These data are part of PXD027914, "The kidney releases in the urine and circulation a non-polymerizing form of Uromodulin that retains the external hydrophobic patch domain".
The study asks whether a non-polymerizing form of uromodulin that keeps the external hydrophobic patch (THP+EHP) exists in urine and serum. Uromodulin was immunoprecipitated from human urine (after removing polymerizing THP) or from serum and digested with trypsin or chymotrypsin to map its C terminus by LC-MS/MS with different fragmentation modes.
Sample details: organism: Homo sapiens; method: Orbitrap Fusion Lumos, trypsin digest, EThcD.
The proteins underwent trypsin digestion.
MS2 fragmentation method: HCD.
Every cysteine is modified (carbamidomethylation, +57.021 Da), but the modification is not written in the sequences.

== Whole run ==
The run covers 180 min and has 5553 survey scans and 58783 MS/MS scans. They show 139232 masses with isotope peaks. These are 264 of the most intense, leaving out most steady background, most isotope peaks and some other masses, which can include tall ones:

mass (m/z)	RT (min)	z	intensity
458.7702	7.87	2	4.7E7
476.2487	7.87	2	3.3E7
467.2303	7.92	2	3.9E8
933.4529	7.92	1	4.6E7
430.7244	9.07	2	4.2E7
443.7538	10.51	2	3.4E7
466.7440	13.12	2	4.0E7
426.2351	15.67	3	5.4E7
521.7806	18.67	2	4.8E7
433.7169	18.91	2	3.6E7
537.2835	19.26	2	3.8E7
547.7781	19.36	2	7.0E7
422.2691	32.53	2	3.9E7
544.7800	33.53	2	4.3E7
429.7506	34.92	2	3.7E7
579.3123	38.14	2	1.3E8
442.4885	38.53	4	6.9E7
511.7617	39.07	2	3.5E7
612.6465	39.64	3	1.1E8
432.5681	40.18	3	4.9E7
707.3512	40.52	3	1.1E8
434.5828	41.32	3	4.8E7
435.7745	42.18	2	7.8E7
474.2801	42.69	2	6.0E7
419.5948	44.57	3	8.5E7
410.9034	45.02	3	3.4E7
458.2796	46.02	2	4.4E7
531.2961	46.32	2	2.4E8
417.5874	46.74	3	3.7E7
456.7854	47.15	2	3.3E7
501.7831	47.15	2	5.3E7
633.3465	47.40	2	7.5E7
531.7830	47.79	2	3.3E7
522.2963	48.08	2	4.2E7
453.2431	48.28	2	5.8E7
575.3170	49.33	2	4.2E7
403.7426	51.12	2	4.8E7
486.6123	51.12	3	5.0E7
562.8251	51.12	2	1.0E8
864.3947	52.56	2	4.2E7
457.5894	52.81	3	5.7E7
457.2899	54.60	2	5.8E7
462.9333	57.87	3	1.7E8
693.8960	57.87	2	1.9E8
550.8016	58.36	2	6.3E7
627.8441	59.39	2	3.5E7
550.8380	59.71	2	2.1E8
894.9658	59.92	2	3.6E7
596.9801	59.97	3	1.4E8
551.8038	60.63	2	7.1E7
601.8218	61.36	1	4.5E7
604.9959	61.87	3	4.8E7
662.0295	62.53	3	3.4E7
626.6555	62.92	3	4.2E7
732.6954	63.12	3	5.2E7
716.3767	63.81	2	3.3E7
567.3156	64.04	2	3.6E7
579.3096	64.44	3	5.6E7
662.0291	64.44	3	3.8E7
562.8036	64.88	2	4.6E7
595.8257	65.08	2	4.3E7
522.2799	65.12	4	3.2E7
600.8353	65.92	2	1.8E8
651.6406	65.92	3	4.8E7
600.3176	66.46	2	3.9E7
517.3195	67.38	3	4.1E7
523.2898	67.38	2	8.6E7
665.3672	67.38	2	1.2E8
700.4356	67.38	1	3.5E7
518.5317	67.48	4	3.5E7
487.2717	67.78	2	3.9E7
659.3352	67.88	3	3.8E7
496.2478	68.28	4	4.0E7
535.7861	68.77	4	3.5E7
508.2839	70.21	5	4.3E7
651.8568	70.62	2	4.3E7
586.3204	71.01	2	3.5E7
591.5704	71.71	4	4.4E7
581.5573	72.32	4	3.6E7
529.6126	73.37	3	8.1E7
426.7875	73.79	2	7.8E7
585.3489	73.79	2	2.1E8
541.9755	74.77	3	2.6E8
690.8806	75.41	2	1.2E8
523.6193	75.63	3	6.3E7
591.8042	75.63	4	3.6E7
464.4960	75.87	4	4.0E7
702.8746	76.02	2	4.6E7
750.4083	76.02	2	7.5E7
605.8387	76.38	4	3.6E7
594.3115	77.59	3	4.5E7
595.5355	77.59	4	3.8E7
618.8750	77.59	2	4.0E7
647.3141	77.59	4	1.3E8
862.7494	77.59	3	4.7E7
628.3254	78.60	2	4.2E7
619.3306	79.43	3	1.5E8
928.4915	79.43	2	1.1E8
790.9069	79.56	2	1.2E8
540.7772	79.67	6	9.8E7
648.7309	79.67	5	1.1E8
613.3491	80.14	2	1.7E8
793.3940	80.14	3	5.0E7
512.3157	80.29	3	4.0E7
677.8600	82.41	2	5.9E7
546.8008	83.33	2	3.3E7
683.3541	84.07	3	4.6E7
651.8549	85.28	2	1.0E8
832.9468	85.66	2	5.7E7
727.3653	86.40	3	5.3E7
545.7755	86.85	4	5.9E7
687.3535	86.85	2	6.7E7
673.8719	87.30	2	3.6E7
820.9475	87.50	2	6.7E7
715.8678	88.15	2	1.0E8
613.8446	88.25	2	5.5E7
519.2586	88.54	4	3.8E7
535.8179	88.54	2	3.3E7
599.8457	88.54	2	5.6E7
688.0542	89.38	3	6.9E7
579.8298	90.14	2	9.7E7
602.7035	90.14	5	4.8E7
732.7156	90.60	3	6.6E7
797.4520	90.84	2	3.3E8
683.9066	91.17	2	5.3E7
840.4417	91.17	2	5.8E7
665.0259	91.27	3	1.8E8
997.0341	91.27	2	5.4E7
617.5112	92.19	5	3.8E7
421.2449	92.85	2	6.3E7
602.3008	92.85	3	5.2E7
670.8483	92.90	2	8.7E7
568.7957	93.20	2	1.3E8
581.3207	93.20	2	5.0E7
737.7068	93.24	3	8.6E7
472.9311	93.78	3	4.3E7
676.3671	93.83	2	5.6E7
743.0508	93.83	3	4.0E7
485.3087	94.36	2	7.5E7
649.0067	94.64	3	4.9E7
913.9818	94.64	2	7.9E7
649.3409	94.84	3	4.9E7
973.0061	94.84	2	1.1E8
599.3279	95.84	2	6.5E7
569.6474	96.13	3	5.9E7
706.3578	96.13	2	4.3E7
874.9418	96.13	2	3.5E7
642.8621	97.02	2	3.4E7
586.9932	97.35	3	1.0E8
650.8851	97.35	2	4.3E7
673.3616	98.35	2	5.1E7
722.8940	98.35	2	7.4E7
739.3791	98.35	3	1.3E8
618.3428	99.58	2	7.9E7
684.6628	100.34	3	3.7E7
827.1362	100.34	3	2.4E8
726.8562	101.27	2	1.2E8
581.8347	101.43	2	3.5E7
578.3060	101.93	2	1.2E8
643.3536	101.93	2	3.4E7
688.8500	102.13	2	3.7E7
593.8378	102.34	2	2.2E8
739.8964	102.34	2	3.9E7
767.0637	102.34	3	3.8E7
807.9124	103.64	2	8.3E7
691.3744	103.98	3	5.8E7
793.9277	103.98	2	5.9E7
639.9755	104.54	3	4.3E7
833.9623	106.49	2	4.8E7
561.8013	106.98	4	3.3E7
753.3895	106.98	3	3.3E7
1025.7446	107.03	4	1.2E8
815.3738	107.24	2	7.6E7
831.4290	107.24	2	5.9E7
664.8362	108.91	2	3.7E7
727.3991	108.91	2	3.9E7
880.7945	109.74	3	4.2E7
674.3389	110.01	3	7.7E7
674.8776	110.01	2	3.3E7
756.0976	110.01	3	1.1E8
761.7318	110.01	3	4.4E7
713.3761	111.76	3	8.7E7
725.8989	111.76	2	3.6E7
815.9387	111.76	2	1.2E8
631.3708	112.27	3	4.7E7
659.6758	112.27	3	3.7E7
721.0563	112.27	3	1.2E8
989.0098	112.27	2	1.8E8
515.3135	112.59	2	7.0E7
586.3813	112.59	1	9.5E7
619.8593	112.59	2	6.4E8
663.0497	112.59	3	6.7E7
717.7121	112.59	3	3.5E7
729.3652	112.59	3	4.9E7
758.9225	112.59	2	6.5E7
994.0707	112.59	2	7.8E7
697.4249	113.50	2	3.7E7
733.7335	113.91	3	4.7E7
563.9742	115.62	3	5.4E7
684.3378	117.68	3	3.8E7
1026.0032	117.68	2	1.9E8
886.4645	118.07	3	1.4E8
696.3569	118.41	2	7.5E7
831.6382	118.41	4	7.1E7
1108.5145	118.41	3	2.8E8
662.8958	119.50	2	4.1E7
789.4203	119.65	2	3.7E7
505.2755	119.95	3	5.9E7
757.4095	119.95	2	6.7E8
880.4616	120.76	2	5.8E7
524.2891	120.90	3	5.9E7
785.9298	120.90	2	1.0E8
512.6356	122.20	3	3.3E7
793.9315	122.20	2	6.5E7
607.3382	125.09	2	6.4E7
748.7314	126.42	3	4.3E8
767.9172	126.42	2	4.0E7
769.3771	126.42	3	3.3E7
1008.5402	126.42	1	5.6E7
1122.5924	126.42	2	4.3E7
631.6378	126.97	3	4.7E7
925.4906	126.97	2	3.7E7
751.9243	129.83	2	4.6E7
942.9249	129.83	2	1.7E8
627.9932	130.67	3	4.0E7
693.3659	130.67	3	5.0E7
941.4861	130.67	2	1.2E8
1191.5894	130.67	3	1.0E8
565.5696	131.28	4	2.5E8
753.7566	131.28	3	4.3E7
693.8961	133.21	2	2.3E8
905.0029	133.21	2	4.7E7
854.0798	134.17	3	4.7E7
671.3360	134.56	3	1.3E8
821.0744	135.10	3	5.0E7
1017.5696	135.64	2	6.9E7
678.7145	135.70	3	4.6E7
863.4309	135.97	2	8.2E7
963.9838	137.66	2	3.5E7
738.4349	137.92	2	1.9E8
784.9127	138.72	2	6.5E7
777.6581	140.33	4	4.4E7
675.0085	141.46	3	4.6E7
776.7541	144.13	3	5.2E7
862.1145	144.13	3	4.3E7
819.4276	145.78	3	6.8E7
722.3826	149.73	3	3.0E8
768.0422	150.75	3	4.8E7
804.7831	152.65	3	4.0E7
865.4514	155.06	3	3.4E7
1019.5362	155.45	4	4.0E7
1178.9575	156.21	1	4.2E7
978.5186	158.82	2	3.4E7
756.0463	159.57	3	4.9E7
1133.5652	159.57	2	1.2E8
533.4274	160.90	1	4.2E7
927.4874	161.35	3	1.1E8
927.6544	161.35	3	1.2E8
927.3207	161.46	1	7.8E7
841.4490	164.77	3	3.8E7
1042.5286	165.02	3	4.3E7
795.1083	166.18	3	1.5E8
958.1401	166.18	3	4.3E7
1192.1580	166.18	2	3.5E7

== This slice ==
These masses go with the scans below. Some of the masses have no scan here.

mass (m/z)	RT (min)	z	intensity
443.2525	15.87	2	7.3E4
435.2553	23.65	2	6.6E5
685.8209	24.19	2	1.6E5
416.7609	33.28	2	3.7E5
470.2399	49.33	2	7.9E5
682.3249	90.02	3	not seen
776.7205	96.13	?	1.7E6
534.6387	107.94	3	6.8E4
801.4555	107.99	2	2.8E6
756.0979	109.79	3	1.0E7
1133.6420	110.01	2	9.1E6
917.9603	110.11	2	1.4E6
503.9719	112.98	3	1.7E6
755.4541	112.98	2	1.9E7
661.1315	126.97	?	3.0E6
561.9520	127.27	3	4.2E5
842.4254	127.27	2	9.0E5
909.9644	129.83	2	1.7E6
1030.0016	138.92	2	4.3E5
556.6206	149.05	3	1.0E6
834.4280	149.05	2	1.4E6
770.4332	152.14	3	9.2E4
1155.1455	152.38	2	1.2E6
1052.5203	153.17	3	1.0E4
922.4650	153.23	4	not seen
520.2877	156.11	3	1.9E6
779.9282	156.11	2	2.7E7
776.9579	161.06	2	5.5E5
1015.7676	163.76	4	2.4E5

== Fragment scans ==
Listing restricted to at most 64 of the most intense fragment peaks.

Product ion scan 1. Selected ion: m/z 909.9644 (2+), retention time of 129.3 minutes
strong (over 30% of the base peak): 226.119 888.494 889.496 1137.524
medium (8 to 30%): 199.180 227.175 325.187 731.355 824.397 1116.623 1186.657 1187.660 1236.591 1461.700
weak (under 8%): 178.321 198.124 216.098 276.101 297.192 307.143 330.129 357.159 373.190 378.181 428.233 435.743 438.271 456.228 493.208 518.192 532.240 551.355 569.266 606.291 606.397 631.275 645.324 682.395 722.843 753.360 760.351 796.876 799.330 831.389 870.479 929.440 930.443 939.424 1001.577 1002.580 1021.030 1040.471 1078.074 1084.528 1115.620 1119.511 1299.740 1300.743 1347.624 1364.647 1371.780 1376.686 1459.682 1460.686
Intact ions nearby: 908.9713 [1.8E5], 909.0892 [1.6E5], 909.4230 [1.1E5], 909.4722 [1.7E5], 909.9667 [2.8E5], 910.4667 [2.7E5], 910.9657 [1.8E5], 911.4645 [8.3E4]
Candidate peptides: {"LLMPQVPTDAFIDACK": "very strong, 99%"}
Annotation: int. PQ-CO at 198.124, a2 at 199.180, int. PQ at 226.119, b2 at 227.175, y2 at 307.143, int. PQV at 325.187, int. MPQ at 357.159, y3 at 378.181, int. MPQV at 456.228, y4 at 493.208, int. PTDAF at 532.240, y10++ at 569.266, y5 at 606.291, int. PTDAFI at 645.324, b6 at 682.395, y13-NH3++ at 722.843, y13++ at 731.355, y6 at 753.360, y14++ at 796.876, y7 at 824.397, y8 at 939.424, y9 at 1040.471, y10-H2O at 1119.511, y10 at 1137.524, y11 at 1236.591, y12-NH3 at 1347.624, y12 at 1364.647, y13 at 1461.700

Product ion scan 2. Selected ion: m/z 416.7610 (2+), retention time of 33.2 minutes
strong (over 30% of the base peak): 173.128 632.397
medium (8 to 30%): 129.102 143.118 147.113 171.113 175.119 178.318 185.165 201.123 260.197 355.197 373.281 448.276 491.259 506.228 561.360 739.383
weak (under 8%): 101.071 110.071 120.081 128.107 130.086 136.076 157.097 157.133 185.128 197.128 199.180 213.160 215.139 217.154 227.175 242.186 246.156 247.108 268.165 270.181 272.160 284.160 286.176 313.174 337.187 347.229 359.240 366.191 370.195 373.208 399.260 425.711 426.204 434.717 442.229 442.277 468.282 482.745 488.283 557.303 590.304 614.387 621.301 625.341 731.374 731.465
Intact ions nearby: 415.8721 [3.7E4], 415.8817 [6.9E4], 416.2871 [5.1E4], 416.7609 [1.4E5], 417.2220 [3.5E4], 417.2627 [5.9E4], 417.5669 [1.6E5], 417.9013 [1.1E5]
Candidate peptides: {"TVALTSIK": "very strong, 99%"}
Annotation: y1-H2O at 129.102, y1-NH3 at 130.086, y1 at 147.113, int. AL-CO at 157.133, a2 at 173.128, int. AL at 185.128, int. LT-H2O at 197.128, b2 at 201.123, int. LT at 215.139, y2-H2O at 242.186, y2 at 260.197, int. ALT-H2O at 268.165, b3 at 272.160, int. ALT at 286.176, y3 at 347.229, int. ALTS at 373.208, y4 at 448.276, b5-H2O at 468.282, y5 at 561.360, y6-H2O at 614.387, y6 at 632.397, y7 at 731.465
Further peaks fit a co-eluting peptide: VAVLENHELAR (3+, m/z 417.57): b2 at 171.113, y1 at 175.119, y2 at 246.156, b3 at 270.181, y3 at 359.240, y4 at 488.283, y5 at 625.341, y6 at 739.383

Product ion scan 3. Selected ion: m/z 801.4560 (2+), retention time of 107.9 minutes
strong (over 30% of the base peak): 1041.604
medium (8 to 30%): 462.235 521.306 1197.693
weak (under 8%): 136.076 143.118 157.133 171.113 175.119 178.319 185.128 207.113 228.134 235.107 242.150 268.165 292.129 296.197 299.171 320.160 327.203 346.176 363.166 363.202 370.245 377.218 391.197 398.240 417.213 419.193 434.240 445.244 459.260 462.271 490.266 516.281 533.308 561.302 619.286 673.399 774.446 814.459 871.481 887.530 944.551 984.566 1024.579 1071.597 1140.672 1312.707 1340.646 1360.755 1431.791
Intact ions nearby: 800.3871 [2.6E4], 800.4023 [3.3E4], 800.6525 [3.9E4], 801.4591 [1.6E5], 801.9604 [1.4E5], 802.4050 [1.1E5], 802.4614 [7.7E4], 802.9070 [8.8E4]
Candidate peptides: {"AVAYGVPGLTANSLIR": "very strong, 99%"}
Annotation: immonium Y at 136.076, a2 at 143.118, b2 at 171.113, y1 at 175.119, int. AY-CO at 207.113, int. AY at 235.107, b3 at 242.150, int. PGL at 268.165, int. AYG at 292.129, int. YGV at 320.160, int. VAYG at 391.197, int. YGVP at 417.213, a5 at 434.240, b5 at 462.235, y10++ at 521.306, a6 at 533.308, b6 at 561.302, y6 at 673.399, y7 at 774.446, y8 at 887.530, y9 at 944.551, y10-NH3 at 1024.579, y10 at 1041.604, y11 at 1140.672, y12 at 1197.693, y13 at 1360.755, y14 at 1431.791

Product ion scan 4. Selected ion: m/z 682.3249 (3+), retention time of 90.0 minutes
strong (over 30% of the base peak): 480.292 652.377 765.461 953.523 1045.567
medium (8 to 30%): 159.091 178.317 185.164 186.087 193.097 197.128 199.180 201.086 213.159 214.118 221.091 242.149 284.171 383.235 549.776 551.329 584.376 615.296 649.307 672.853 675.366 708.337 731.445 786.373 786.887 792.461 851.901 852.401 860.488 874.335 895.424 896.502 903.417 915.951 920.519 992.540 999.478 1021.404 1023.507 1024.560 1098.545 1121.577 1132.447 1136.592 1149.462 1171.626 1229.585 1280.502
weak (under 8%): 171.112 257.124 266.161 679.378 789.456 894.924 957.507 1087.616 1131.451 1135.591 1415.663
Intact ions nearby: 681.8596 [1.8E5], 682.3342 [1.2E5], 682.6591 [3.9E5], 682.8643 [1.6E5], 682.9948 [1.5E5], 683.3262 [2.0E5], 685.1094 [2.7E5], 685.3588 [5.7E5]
Candidate peptides: {"AGQGCIDGDFAGMITAPVHK": "weak, 50%", "AGQGCLDGDFAGMITAPVHK": "weak, 50%"}
Annotation under the best match: int. GQ at 186.087, int. PV at 197.128, b3 at 257.124, y2-H2O at 266.161, y2 at 284.171, y3 at 383.235, y4 at 480.292, y5 at 551.329, y6 at 652.377, y7 at 765.461, b9 at 874.335, y17++ at 894.924, y17++ 13C at 895.424, y8 at 896.502, y9 at 953.523, b10 at 1021.404, y10 at 1024.560, b12-H2O at 1131.451, b12-H2O 13C at 1132.447, b12 at 1149.462, y11 at 1171.626, b13 at 1280.502

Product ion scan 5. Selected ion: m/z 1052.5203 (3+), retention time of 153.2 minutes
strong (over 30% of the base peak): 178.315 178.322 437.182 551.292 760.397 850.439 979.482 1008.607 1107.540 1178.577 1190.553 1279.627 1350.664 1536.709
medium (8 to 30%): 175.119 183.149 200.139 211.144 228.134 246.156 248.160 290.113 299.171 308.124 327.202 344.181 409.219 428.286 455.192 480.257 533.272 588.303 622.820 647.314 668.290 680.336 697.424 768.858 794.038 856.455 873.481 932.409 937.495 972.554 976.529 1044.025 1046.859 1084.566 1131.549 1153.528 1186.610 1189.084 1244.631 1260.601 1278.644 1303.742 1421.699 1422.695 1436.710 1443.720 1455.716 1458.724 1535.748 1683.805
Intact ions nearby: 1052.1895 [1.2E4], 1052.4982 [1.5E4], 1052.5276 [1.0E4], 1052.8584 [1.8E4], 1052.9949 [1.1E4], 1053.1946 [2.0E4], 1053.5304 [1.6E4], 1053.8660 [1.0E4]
Candidate peptides: {"VAQAYNLIVDGQAEFNAATAQEGLEAAYAR at M+1": "strong, 95%"}
Annotation: y1 at 175.119, int. NL-CO at 200.139, int. NL at 228.134, y2 at 246.156, b3 at 299.171, y3 at 409.219, y4 at 480.257, b5 at 533.272, y5 at 551.292, b6 at 647.314, y6 at 680.336, b7 at 760.397, y8 at 850.439, b8-NH3 at 856.455, b8 at 873.481, b9 at 972.554, y9 at 979.482, y10 at 1107.540, y11 at 1178.577, y23-H2O++ at 1189.084, y12 at 1279.627, y13 at 1350.664, y14 at 1421.699, y14 13C at 1422.695, b14-NH3 at 1455.716, y15 at 1535.748

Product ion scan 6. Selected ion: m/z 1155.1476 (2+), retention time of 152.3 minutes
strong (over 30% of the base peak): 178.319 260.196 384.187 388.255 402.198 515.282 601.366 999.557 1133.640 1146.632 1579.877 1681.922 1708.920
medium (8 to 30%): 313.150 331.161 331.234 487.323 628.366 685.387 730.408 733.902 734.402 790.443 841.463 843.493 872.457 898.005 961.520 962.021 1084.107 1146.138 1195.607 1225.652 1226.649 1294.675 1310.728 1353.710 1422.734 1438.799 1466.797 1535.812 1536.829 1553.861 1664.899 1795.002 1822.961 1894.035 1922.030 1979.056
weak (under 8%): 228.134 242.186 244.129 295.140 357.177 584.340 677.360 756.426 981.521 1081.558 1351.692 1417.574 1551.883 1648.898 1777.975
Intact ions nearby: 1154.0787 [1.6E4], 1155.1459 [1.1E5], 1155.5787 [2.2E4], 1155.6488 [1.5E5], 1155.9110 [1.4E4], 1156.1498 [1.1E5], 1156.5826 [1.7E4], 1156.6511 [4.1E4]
Candidate peptides: {"[Carbamyl]-VTSALIGASRPEQIIENVGALK": "strong, 90%"}
Annotation: int. VGA at 228.134, y2-H2O at 242.186, b2 at 244.129, y2 at 260.196, b3-H2O at 313.150, b3 at 331.161, y3 at 331.234, int. IEN at 357.177, b4-H2O at 384.187, y4 at 388.255, b4 at 402.198, y5 at 487.323, b5 at 515.282, y6-NH3 at 584.340, y6 at 601.366, b6 at 628.366, b13++ at 677.360, b7 at 685.387, y7 at 730.408, b14++ at 733.902, b14++ 13C at 734.402, b8 at 756.426, b15++ at 790.443, y16++ at 841.463, y8 at 843.493, y17++ at 898.005, b18++ at 961.520, b18++ 13C at 962.021, b19-NH3++ at 981.521, b10 at 999.557, y21++ at 1084.107, precursor-H2O++ at 1146.138, precursor-NH3++ at 1146.632, b12 at 1225.652, b12 13C at 1226.649, y12 at 1310.728, b13 at 1353.710, a14 at 1438.799, b14 at 1466.797, y14-NH3 at 1536.829, a15 at 1551.883, y14 at 1553.861, b15 at 1579.877, y16-NH3 at 1664.899, y16 at 1681.922, b16 at 1708.920, y17-NH3 at 1777.975, y17 at 1795.002, b17 at 1822.961, a18 at 1894.035, b18 at 1922.030, b19 at 1979.056

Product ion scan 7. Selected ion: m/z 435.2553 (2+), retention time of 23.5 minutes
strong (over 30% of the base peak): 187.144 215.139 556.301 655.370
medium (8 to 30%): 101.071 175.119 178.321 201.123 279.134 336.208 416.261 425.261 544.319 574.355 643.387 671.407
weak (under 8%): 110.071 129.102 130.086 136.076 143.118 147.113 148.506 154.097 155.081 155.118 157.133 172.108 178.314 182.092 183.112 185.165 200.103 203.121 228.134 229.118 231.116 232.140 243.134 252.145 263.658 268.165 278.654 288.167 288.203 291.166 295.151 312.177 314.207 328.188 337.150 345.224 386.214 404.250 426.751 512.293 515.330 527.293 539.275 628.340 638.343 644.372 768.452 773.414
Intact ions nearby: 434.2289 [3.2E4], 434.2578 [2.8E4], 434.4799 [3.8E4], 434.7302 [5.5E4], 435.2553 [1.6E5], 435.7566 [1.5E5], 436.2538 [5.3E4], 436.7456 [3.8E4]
Candidate peptides: {"TLVMIHR": "very strong, 99%"}
Annotation: immonium H at 110.071, y1 at 175.119, a2 at 187.144, int. VM-CO at 203.121, b2 at 215.139, int. VM at 231.116, y4++ at 278.654, y2-NH3 at 295.151, y2 at 312.177, b3 at 314.207, y5++ at 328.188, y3 at 425.261, y4-NH3 at 539.275, y4 at 556.301, y5-NH3 at 638.343, y5 at 655.370, y6 at 768.452
Further peaks fit a co-eluting peptide: QAPGLLGSK (2+, m/z 435.76): y1 at 147.113, b2 at 200.103, y3 at 291.166, y4 at 404.250, y6 at 574.355, y7 at 671.407

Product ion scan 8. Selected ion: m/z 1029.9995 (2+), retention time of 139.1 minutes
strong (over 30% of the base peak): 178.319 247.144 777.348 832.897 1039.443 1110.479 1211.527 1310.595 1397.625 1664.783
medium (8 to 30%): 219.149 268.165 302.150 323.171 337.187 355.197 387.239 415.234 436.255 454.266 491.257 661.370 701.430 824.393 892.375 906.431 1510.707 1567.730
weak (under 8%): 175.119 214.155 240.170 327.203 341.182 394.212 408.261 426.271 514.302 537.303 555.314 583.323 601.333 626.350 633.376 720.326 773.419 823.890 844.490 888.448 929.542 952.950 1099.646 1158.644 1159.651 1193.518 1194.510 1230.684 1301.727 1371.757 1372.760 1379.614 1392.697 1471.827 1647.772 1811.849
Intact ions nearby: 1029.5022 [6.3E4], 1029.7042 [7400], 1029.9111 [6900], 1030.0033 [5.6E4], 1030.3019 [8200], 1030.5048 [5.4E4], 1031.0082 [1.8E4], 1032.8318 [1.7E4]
Candidate peptides: {"FVFPGLSVTAFDGNDSQTR at M+1": "strong, 90%"}
Annotation: y1 at 175.119, a2 at 219.149, b2 at 247.144, int. PGL at 268.165, int. FPG at 302.150, int. PGLS at 355.197, b3 at 394.212, int. FPGL at 415.234, int. PGLSV at 454.266, int. PGLSVT at 555.314, a6 at 633.376, b6 at 661.370, y6 at 720.326, y7 at 777.348, y16-H2O++ at 823.890, y16-H2O++ 13C at 824.393, y16++ at 832.897, y8 at 892.375, y17++ at 906.431, y9 at 1039.443, y10 at 1110.479, y11-H2O at 1193.518, y11-NH3 at 1194.510, y11 at 1211.527, y12 at 1310.595, y13-H2O at 1379.614, y13 at 1397.625, y14 at 1510.707, b15 at 1567.730, y16-NH3 at 1647.772, y16 at 1664.783, y17 at 1811.849

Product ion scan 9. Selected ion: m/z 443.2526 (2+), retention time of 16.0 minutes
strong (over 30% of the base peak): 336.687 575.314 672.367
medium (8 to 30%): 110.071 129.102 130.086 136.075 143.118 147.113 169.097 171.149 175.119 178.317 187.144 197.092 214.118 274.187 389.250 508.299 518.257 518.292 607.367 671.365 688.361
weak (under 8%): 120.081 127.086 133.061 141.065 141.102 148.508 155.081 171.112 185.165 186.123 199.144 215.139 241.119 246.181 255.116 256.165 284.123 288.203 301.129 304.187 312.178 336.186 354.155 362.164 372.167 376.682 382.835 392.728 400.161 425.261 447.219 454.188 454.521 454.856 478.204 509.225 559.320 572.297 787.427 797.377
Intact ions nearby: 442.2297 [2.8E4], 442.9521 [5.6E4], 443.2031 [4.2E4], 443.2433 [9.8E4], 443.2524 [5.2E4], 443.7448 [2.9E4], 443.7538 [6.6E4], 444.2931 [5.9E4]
Against scan 7, the neutral mass is about 15.99 Da heavier. Recurring here: that scan's b2, y1, y2 and y3. Shifted by that mass, divided by the ion's charge: scan 7's y4 to 572.297, y5 to 671.365, y5++ to 336.186.
Candidate peptides: {"TLVM[Oxidation]IHR": "very strong, 99%"}
Annotation: immonium H at 110.071, y1 at 175.119, a2 at 187.144, b2 at 215.139, y5-CH4SO++ at 304.187, y2 at 312.178, y5++ at 336.186, y6++ at 392.728, y3 at 425.261, y4-CH4SO at 508.299, y4 at 572.297, y5-CH4SO at 607.367, y5 at 671.365
Further peaks fit a co-eluting peptide: VVGIAGGADK (2+, m/z 443.75): y1 at 147.113, b2 at 199.144, b3 at 256.165, y5 at 447.219, y6 at 518.257, y8 at 688.361, y9 at 787.427

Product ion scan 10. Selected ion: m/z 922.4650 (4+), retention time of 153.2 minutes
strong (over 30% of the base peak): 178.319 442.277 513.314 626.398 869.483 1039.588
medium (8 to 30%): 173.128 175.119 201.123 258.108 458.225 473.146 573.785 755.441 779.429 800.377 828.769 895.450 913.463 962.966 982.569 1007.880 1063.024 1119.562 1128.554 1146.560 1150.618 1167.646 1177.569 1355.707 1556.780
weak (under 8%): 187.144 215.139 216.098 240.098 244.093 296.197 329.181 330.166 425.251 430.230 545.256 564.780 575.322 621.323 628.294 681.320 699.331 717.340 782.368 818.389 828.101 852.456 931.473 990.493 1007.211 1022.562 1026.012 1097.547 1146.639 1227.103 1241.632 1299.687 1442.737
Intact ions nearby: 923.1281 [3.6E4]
Candidate peptides: {"SLEQSTATINTLLTNNQDSVNSGMQGLNELAPAVR": "very strong, 99%"}
Annotation: a2 at 173.128, y1 at 175.119, int. TI-CO at 187.144, b2 at 201.123, int. TI at 215.139, int. QS at 216.098, int. EQ-H2O at 240.098, int. QD at 244.093, int. EQ at 258.108, int. TIN at 329.181, b3 at 330.166, y4-NH3 at 425.251, a4 at 430.230, y4 at 442.277, b4 at 458.225, y5 at 513.314, b5 at 545.256, y11-H2O++ at 575.322, y6 at 626.398, b6-H2O at 628.294, b7-H2O at 699.331, b7 at 717.340, y7 at 755.441, b8-H2O at 800.377, b8 at 818.389, y8-NH3 at 852.456, y8 at 869.483, b9-H2O at 913.463, b9 at 931.473, y9 at 982.569, y10-NH3 at 1022.562, y10 at 1039.588, b11-H2O at 1128.554, b11 at 1146.560, y11-NH3 at 1150.618, y11 at 1167.646, b12-H2O at 1241.632, y13 at 1355.707, y14 at 1442.737, y15 at 1556.780

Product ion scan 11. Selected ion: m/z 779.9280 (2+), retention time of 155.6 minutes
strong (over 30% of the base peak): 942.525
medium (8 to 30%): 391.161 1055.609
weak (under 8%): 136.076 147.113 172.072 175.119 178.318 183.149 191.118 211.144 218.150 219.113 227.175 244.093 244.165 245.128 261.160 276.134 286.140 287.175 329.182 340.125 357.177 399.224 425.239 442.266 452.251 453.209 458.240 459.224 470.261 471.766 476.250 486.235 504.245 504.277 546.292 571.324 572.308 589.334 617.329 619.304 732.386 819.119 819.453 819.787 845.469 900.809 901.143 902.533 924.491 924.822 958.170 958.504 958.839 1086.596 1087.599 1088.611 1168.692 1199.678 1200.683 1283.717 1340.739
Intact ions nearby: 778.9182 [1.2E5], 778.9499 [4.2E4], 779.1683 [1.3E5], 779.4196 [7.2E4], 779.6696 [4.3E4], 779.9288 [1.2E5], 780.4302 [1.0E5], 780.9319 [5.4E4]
Candidate peptides: {"FAGDLLPIIDSLER": "very strong, 99%"}
Annotation: y1 at 175.119, int. LP-CO at 183.149, a2 at 191.118, int. LP at 211.144, b2 at 219.113, int. LL at 227.175, int. AGD at 244.093, b3 at 276.134, int. GDL at 286.140, int. AGDL at 357.177, b4 at 391.161, int. GDLL at 399.224, y8++ at 471.766, a5 at 476.250, b5-H2O at 486.235, b5 at 504.245, y4 at 504.277, a6 at 589.334, b6 at 617.329, y5 at 619.304, y6 at 732.386, y7 at 845.469, y8 at 942.525, y9 at 1055.609, y10 at 1168.692, y11 at 1283.717, y12 at 1340.739

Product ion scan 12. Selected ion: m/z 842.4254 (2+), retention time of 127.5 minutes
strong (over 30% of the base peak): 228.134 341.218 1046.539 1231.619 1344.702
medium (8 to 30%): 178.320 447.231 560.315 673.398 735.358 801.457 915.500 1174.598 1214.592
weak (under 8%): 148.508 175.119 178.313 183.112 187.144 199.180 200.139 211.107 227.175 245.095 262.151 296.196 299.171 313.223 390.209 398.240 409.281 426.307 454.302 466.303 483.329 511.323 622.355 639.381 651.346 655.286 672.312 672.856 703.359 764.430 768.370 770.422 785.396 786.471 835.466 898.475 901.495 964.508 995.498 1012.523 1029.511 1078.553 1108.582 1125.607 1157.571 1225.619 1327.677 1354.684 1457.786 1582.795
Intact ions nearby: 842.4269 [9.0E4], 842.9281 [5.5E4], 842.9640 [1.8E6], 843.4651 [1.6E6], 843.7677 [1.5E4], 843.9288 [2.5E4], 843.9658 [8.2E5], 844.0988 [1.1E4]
Candidate peptides: {"TLPM[Oxidation]FNEALTFVER": "strong, 90%"}
Annotation: y1 at 175.119, a2 at 187.144, y5 at 651.346, y12-CH4SO++ at 703.359, y12++ at 735.358, y6 at 764.430, y7 at 835.466, y8 at 964.508, y9 at 1078.553, y10 at 1225.619, y13 at 1582.795
Further peaks fit a co-eluting peptide: LNILGQMNQIIGQSR (2+, m/z 842.96): b2 at 228.134, y2 at 262.151, b3 at 341.218, y3 at 390.209, y4 at 447.231, b4 at 454.302, b5 at 511.323, y5 at 560.315, b6 at 639.381, y6 at 673.398, b7 at 770.422, y7 at 801.457, y8 at 915.500, b9 at 1012.523, y9 at 1046.539, b10 at 1125.607, y10 at 1174.598, y11 at 1231.619, y12 at 1344.702, y13 at 1457.786

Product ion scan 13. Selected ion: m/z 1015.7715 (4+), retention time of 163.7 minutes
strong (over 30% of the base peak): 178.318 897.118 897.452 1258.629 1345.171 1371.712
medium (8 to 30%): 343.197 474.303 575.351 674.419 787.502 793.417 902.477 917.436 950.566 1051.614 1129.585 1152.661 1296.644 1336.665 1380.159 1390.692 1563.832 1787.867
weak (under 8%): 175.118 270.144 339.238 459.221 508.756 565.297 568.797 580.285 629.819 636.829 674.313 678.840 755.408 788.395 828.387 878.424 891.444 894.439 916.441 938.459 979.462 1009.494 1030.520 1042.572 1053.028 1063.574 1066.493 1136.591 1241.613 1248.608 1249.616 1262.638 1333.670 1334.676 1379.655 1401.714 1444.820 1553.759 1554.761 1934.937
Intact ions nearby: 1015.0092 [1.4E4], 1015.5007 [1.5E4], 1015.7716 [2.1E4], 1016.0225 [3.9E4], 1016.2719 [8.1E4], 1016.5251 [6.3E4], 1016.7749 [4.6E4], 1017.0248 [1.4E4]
Candidate peptides: {"KDVPSNFEVIEIPPLNYAVFPHYGPVQALEQTYER": "very strong, 99%"}
Annotation: y1 at 175.118, b3 at 343.197, b8++ at 459.221, b9++ at 508.756, b10++ at 565.297, b11++ at 629.819, int. PSNFEV at 674.313, b7 at 788.395, y15++ at 894.439, y23+++ at 897.118, y23+++ 13C at 897.452, b8 at 917.436, y7 at 938.459, y8 at 1009.494, y18++ at 1053.028, b10 at 1129.585, b11-NH3 at 1241.613, b11 at 1258.629, y22++ at 1296.644, y11 at 1333.670, y11 13C at 1334.676, y23-NH3++ at 1336.665, y23++ at 1345.171, b12 at 1371.712, y12 at 1390.692, y24++ at 1401.714, y13 at 1553.759, y13 13C at 1554.761, y15 at 1787.867, y16 at 1934.937
Further peaks fit a co-eluting peptide: WLHGNEELSPESYLVFEPLKEPGEGATTYLVTSVLR (4+, m/z 1016.02): y4 at 474.303, y5 at 575.351, y6 at 674.419, y7 at 787.502, y8 at 950.566, b8 at 979.462, y9 at 1051.614, b9 at 1066.493, y10 at 1152.661, y15 at 1563.832

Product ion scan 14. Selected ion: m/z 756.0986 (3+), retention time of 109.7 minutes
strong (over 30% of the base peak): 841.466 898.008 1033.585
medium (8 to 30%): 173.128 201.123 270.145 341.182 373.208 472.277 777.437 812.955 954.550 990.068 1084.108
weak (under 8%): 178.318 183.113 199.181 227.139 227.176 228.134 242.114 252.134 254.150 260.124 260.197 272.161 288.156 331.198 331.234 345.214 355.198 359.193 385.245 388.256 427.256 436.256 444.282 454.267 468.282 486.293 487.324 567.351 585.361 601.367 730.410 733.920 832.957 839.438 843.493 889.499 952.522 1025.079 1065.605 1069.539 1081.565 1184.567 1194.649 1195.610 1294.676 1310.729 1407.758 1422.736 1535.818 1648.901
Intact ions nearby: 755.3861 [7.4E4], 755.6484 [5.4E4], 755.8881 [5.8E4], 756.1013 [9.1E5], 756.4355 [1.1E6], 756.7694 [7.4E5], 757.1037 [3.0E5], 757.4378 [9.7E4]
Relative to scan 6, this peptide measures about 43.01 Da lighter. Recurring here: that scan's y4, y5, y6, y7, y8, y16++, y17++ and y21++. Moved by the same mass: scan 6's b2 to 201.123, b3 to 288.156, b4 to 359.193, b5 to 472.277, b6 to 585.361.
Candidate peptides: {"VTSALIGASRPEQIIENVGALK": "very strong, 99%"}
Annotation: a2 at 173.128, b2-H2O at 183.113, int. LI-CO at 199.181, b2 at 201.123, int. LI at 227.176, int. VGA at 228.134, int. TSA-H2O at 242.114, int. SAL-H2O at 254.150, int. TSA at 260.124, y2 at 260.197, b3-H2O at 270.145, int. SAL at 272.161, b3 at 288.156, a4 at 331.198, y3 at 331.234, b4-H2O at 341.182, b4 at 359.193, int. TSAL at 373.208, int. SALI at 385.245, y4 at 388.256, a5 at 444.282, b5-H2O at 454.267, b5 at 472.277, y5 at 487.324, b6-H2O at 567.351, b6 at 585.361, y6 at 601.367, y7 at 730.410, y13++ at 733.920, y14++ at 777.437, y15++ at 812.955, y16-NH3++ at 832.957, y16++ at 841.466, y8 at 843.493, y17-NH3++ at 889.499, y17++ at 898.008, y18++ at 954.550, y19++ at 990.068, y20-NH3++ at 1025.079, y20++ at 1033.585, y21++ at 1084.108, b16-NH3 at 1648.901

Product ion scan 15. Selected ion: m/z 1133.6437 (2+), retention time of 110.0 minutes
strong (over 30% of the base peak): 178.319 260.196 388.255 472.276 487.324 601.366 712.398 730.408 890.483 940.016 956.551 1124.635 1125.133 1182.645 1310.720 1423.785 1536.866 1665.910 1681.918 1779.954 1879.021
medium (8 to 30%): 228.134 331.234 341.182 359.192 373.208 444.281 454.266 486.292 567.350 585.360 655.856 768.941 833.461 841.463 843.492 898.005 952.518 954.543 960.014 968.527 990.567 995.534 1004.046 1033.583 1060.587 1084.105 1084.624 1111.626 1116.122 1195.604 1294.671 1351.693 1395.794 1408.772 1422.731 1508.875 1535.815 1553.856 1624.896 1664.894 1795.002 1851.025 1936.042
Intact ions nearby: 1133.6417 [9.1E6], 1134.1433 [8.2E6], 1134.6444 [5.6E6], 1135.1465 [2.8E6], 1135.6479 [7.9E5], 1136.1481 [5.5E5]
The same neutral mass as scan 14, at another charge and at about the same time. Shared peaks include that scan's y6, y7, y8, y16++, y17++, y18++, y20++ and y21++.
Candidate peptides: {"VTSALIGASRPEQIIENVGALK": "very strong, 99%"}
Annotation: int. VGA at 228.134, y2 at 260.196, y3 at 331.234, b4-H2O at 341.182, b4 at 359.192, int. TSAL at 373.208, y4 at 388.255, a5 at 444.281, b5-H2O at 454.266, b5 at 472.276, y5 at 487.324, b6-H2O at 567.350, b6 at 585.360, y6 at 601.366, b13++ at 655.856, b14++ at 712.398, y7 at 730.408, b15++ at 768.941, b16++ at 833.461, y16++ at 841.463, y8 at 843.492, b17++ at 890.483, y17++ at 898.005, b18++ at 940.016, y18++ at 954.543, b10 at 956.551, b19-NH3++ at 960.014, b19++ at 968.527, b20-NH3++ at 995.534, b20++ at 1004.046, y20++ at 1033.583, b21++ at 1060.587, y21++ at 1084.105, precursor-H2O++ at 1124.635, precursor-NH3++ at 1125.133, b12 at 1182.645, a14 at 1395.794, b14 at 1423.785, a15 at 1508.875, b15 at 1536.866, y14 at 1553.856, y15 at 1624.896, y16-NH3 at 1664.894, b16 at 1665.910, y16 at 1681.918, b17 at 1779.954, y17 at 1795.002, a18 at 1851.025, b18 at 1879.021, b19 at 1936.042

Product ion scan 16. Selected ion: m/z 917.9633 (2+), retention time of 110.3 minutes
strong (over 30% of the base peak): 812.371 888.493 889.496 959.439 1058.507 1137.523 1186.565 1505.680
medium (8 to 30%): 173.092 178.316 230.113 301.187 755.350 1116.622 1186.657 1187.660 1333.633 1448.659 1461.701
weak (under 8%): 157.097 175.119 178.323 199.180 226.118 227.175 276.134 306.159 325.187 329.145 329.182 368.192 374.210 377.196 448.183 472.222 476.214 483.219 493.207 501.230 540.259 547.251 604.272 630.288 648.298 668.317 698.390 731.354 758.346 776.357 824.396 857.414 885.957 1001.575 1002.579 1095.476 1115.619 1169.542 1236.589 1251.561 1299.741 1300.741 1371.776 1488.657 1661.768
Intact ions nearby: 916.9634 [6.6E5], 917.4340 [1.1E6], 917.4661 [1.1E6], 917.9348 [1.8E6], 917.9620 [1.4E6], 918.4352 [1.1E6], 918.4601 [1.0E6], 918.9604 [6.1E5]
Relative to scan 1, the neutral mass is about 16.00 Da heavier. Shared peaks include scan 1's b2, y4, y7, y10, y11, y13 and y13++. Shifted by that mass: scan 1's b6 to 698.390.
Candidate peptides: {"LLM[Oxidation]PQVPTDAFIDACK": "strong, 90%"}
Annotation: a2 at 199.180, b2 at 227.175, b3 at 374.210, y4 at 493.207, b6 at 698.390, y13++ at 731.354, y7 at 824.396, precursor-CH4SO++ at 885.957, y10 at 1137.523, y11 at 1236.589, y13 at 1461.701
Further peaks fit a co-eluting peptide: TAGVGDFQVFGSQYAMR (2+, m/z 917.43): b2 at 173.092, y1 at 175.119, b3 at 230.113, y2 at 306.159, b4 at 329.182, y3 at 377.196, b6 at 501.230, y4 at 540.259, b7 at 648.298, y5 at 668.317, y6 at 755.350, b8 at 776.357, y7 at 812.371, y8 at 959.439, y9 at 1058.507, y10 at 1186.565, y11 at 1333.633, y12 at 1448.659, y13 at 1505.680, y15 at 1661.768

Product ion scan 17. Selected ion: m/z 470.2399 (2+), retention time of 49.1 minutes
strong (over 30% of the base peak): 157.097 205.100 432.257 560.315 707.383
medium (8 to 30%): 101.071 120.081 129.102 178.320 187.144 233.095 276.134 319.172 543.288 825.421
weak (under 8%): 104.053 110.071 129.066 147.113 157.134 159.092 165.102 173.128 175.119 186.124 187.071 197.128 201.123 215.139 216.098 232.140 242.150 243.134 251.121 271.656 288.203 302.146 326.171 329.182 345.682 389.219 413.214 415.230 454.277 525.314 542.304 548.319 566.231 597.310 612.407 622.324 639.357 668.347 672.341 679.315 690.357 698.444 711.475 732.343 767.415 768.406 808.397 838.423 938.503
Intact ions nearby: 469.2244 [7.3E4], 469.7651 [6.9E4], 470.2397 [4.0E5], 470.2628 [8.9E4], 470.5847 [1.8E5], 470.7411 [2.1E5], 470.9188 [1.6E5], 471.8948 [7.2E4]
Candidate peptides: {"TMFQLSGR": "very strong, 99%"}
Annotation: immonium Q at 101.071, immonium M at 104.053, immonium F at 120.081, int. LS-CO at 173.128, y1 at 175.119, int. LS at 201.123, a2 at 205.100, y2 at 232.140, b2 at 233.095, y5-H2O++ at 271.656, int. FQ at 276.134, y3-NH3 at 302.146, y3 at 319.172, int. QLS at 329.182, y6-NH3++ at 345.682, int. FQL at 389.219, y4-NH3 at 415.230, y4 at 432.257, y5-H2O at 542.304, y5-NH3 at 543.288, y5 at 560.315, y6-NH3 at 690.357, y6 at 707.383, y7 at 838.423
Further peaks fit a co-eluting peptide: GALETIGENAGHIK (3+, m/z 470.58): b2 at 129.066, y1 at 147.113, b3 at 242.150, y4 at 454.277, y5 at 525.314, y6 at 639.357, y8 at 825.421, y9 at 938.503

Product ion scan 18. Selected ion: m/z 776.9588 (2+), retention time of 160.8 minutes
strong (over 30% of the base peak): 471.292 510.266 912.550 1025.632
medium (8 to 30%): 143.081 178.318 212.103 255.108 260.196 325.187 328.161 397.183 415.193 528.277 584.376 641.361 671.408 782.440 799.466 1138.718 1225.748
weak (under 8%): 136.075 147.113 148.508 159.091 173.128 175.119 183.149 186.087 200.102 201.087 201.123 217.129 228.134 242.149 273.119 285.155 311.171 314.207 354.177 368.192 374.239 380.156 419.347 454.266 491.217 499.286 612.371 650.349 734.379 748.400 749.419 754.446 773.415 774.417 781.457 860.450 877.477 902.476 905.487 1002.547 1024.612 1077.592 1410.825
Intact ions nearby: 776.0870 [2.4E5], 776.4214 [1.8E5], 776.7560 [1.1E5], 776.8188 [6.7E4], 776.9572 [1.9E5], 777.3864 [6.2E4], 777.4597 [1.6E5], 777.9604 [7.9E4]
Candidate peptides: {"[Carbamyl]-VGQSLLLQSLPNLK": "strong, 90%"}
Annotation: b1 at 143.081, y1 at 147.113, int. SL-CO at 173.128, int. GQ at 186.087, b2 at 200.102, int. SL at 201.123, int. PN at 212.103, int. NL at 228.134, int. LQ at 242.149, int. GQS-H2O at 255.108, y2 at 260.196, int. GQS at 273.119, int. SLL at 314.207, int. LPN at 325.187, b3 at 328.161, y3 at 374.239, b4-H2O at 397.183, b4 at 415.193, y4-NH3 at 454.266, y4 at 471.292, b5-H2O at 510.266, b5 at 528.277, y5 at 584.376, b6 at 641.361, y6 at 671.408, b7 at 754.446, y7-H2O at 781.457, y7-NH3 at 782.440, y7 at 799.466, y8 at 912.550, y9 at 1025.632, y10 at 1138.718, y11 at 1225.748, y13 at 1410.825

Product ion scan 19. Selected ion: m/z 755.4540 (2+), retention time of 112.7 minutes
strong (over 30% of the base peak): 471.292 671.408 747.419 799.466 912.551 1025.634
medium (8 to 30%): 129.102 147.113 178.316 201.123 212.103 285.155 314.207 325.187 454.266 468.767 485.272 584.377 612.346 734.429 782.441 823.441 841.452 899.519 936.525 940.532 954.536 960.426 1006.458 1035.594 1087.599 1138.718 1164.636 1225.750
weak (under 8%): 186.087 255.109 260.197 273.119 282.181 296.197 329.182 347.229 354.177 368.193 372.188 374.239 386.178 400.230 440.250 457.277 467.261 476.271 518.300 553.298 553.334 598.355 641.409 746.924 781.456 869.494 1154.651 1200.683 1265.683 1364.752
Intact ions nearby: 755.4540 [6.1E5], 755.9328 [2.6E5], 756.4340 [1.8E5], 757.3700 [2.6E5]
Compared with scan 18, this peptide measures about 43.01 Da lighter. Recurring here: scan 18's y4, y5, y6, y7, y8, y9, y10 and y11. Shifted by that mass: that scan's b3 to 285.155, b4 to 372.188, b5 to 485.272, b6 to 598.355.
Candidate peptides: {"VGQSLLLQSLPNLK": "very strong, 99%"}
Annotation: a2 at 129.102, y1 at 147.113, int. GQ at 186.087, int. SL at 201.123, int. PN at 212.103, int. GQS-H2O at 255.109, y2 at 260.197, int. GQS at 273.119, b3 at 285.155, int. SLL-H2O at 296.197, int. SLL at 314.207, int. LPN at 325.187, int. QSL at 329.182, b4-H2O at 354.177, b4 at 372.188, y3 at 374.239, y4-NH3 at 454.266, a5 at 457.277, b5-H2O at 467.261, y4 at 471.292, b5 at 485.272, y5 at 584.377, b6 at 598.355, y6 at 671.408, y7-H2O at 781.456, y7-NH3 at 782.441, y7 at 799.466, y8 at 912.551, y9 at 1025.634, y10 at 1138.718, y11 at 1225.750

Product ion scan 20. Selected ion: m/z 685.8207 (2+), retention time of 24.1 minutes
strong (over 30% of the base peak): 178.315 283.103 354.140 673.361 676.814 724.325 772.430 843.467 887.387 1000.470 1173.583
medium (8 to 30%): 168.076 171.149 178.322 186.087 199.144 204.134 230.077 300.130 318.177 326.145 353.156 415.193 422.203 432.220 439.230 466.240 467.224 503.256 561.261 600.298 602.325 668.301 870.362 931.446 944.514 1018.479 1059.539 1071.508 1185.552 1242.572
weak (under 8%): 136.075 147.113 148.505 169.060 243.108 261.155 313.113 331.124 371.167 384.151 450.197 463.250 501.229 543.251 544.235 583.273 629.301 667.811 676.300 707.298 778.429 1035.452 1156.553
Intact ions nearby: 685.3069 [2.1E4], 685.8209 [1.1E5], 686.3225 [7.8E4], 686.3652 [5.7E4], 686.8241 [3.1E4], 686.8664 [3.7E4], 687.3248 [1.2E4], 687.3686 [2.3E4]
Candidate peptides: {"QGNALYYENNGK": "very strong, 99%"}
Annotation: immonium Y at 136.075, y1 at 147.113, b2-H2O at 168.076, b2-NH3 at 169.060, b2 at 186.087, y2 at 204.134, int. GNA at 243.108, b3-NH3 at 283.103, b3 at 300.130, y3 at 318.177, b4-H2O at 353.156, b4-NH3 at 354.140, b4 at 371.167, y4-NH3 at 415.193, y4 at 432.220, b5-H2O at 466.240, b5-NH3 at 467.224, y5-H2O at 543.251, y5-NH3 at 544.235, y5 at 561.261, b6-H2O at 629.301, precursor-H2O++ at 676.814, y6-NH3 at 707.298, y6 at 724.325, y7-NH3 at 870.362, y7 at 887.387, y8 at 1000.470, b9-H2O at 1035.452, y9 at 1071.508, y10 at 1185.552, y11 at 1242.572
Further peaks fit a co-eluting peptide: VVNDTAVAVNQGGK (2+, m/z 686.37): b2 at 199.144, y3 at 261.155, y5 at 503.256, b6 at 600.298, y6 at 602.325, y7 at 673.361, y8 at 772.430, y9 at 843.467, y10 at 944.514, y11 at 1059.539, y12 at 1173.583

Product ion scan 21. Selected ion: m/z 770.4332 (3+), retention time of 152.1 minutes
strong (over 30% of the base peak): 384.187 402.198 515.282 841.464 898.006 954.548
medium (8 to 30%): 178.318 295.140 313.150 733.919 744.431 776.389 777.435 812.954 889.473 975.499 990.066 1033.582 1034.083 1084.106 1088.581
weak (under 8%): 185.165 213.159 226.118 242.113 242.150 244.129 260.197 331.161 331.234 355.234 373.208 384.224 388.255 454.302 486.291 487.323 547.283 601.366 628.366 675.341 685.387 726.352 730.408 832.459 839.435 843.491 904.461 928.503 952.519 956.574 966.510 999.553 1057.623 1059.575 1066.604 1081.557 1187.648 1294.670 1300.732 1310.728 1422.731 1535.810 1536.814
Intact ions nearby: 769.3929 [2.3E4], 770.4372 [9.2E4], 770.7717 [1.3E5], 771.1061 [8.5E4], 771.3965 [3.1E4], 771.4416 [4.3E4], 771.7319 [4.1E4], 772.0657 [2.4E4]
The same neutral mass as scan 6, in a different charge state and at about the same time. The peaks in common include scan 6's y5, y6, y7, y8, y12, y16++, y17++ and y21++.
Candidate peptides: {"[Carbamyl]-VTSALIGASRPEQIIENVGALK": "strong, 90%"}
Annotation: b2-H2O at 226.118, int. QI at 242.150, b2 at 244.129, y2 at 260.197, b3-H2O at 313.150, b3 at 331.161, y3 at 331.234, int. QII at 355.234, int. TSAL at 373.208, b4-H2O at 384.187, y4 at 388.255, b4 at 402.198, y5 at 487.323, b5 at 515.282, y6 at 601.366, b6 at 628.366, b7 at 685.387, y7 at 730.408, y13++ at 733.919, y14++ at 777.435, y15++ at 812.954, y16-H2O++ at 832.459, y16++ at 841.464, y8 at 843.491, y17++ at 898.006, b18-H2O++ at 952.519, y18++ at 954.548, y9 at 956.574, y19++ at 990.066, b10 at 999.553, y20++ at 1033.582, y20++ 13C at 1034.083, y21++ at 1084.106, y12 at 1310.728

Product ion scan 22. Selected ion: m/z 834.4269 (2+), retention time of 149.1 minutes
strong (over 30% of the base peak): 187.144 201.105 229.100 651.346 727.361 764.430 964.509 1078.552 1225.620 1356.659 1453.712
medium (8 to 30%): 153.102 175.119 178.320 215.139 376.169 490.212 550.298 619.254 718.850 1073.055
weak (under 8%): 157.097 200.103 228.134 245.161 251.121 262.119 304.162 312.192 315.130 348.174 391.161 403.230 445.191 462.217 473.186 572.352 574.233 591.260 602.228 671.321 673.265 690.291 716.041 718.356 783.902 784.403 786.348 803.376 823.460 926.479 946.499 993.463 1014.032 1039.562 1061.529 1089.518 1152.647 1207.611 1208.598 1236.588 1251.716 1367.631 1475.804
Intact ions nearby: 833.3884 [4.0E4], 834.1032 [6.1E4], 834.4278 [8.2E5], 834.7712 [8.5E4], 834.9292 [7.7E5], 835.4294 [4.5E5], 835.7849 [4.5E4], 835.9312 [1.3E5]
Compared with scan 12, the neutral mass is about 16.00 Da lighter. Recurring here: that scan's y1, y5, y6, y8, y9 and y10. Moved by the same mass, divided by the ion's charge: that scan's y12++ to 727.361.
Candidate peptides: {"TLPMFNEALTFVER": "very strong, 99%"}
Annotation: y1 at 175.119, a2 at 187.144, int. PM-CO at 201.105, b2 at 215.139, int. PM at 229.100, int. FN at 262.119, y2 at 304.162, b3 at 312.192, int. NEA at 315.130, int. PMF at 376.169, int. FNE at 391.161, y3 at 403.230, int. PMFN at 490.212, y4 at 550.298, int. PMFNE at 619.254, y5 at 651.346, int. PMFNEA at 690.291, y12-H2O++ at 718.356, y12-NH3++ at 718.850, y12++ at 727.361, y6 at 764.430, y13++ at 783.902, y13++ 13C at 784.403, y8-H2O at 946.499, y8 at 964.509, y9-NH3 at 1061.529, y9 at 1078.552, y10-H2O at 1207.611, y10-NH3 at 1208.598, y10 at 1225.620, y11 at 1356.659, y12 at 1453.712

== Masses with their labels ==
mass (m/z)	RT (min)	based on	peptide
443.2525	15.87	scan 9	TLVM[Oxidation]IHR
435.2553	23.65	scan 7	TLVMIHR
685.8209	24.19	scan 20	QGNALYYENNGK
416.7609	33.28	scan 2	TVALTSIK
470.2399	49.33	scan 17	TMFQLSGR
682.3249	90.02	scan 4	AGQGCIDGDFAGMITAPVHK (I or L uncertain)
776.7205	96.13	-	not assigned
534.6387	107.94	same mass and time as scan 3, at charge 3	AVAYGVPGLTANSLIR
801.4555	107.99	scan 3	AVAYGVPGLTANSLIR
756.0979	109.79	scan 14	VTSALIGASRPEQIIENVGALK
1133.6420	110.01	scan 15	VTSALIGASRPEQIIENVGALK
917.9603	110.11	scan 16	LLM[Oxidation]PQVPTDAFIDACK
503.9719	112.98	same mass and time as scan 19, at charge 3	VGQSLLLQSLPNLK
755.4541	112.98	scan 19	VGQSLLLQSLPNLK
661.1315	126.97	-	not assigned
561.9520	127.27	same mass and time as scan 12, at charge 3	TLPM[Oxidation]FNEALTFVER
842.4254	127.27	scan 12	TLPM[Oxidation]FNEALTFVER
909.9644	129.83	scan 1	LLMPQVPTDAFIDACK
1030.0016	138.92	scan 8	FVFPGLSVTAFDGNDSQTR at M+1
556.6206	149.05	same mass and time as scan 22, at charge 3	TLPMFNEALTFVER
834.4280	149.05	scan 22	TLPMFNEALTFVER
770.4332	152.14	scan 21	[Carbamyl]-VTSALIGASRPEQIIENVGALK
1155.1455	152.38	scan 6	[Carbamyl]-VTSALIGASRPEQIIENVGALK
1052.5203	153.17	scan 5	VAQAYNLIVDGQAEFNAATAQEGLEAAYAR at M+1
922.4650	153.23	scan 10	SLEQSTATINTLLTNNQDSVNSGMQGLNELAPAVR
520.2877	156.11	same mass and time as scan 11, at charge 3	FAGDLLPIIDSLER
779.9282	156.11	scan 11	FAGDLLPIIDSLER
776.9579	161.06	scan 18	[Carbamyl]-VGQSLLLQSLPNLK
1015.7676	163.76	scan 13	KDVPSNFEVIEIPPLNYAVFPHYGPVQALEQTYER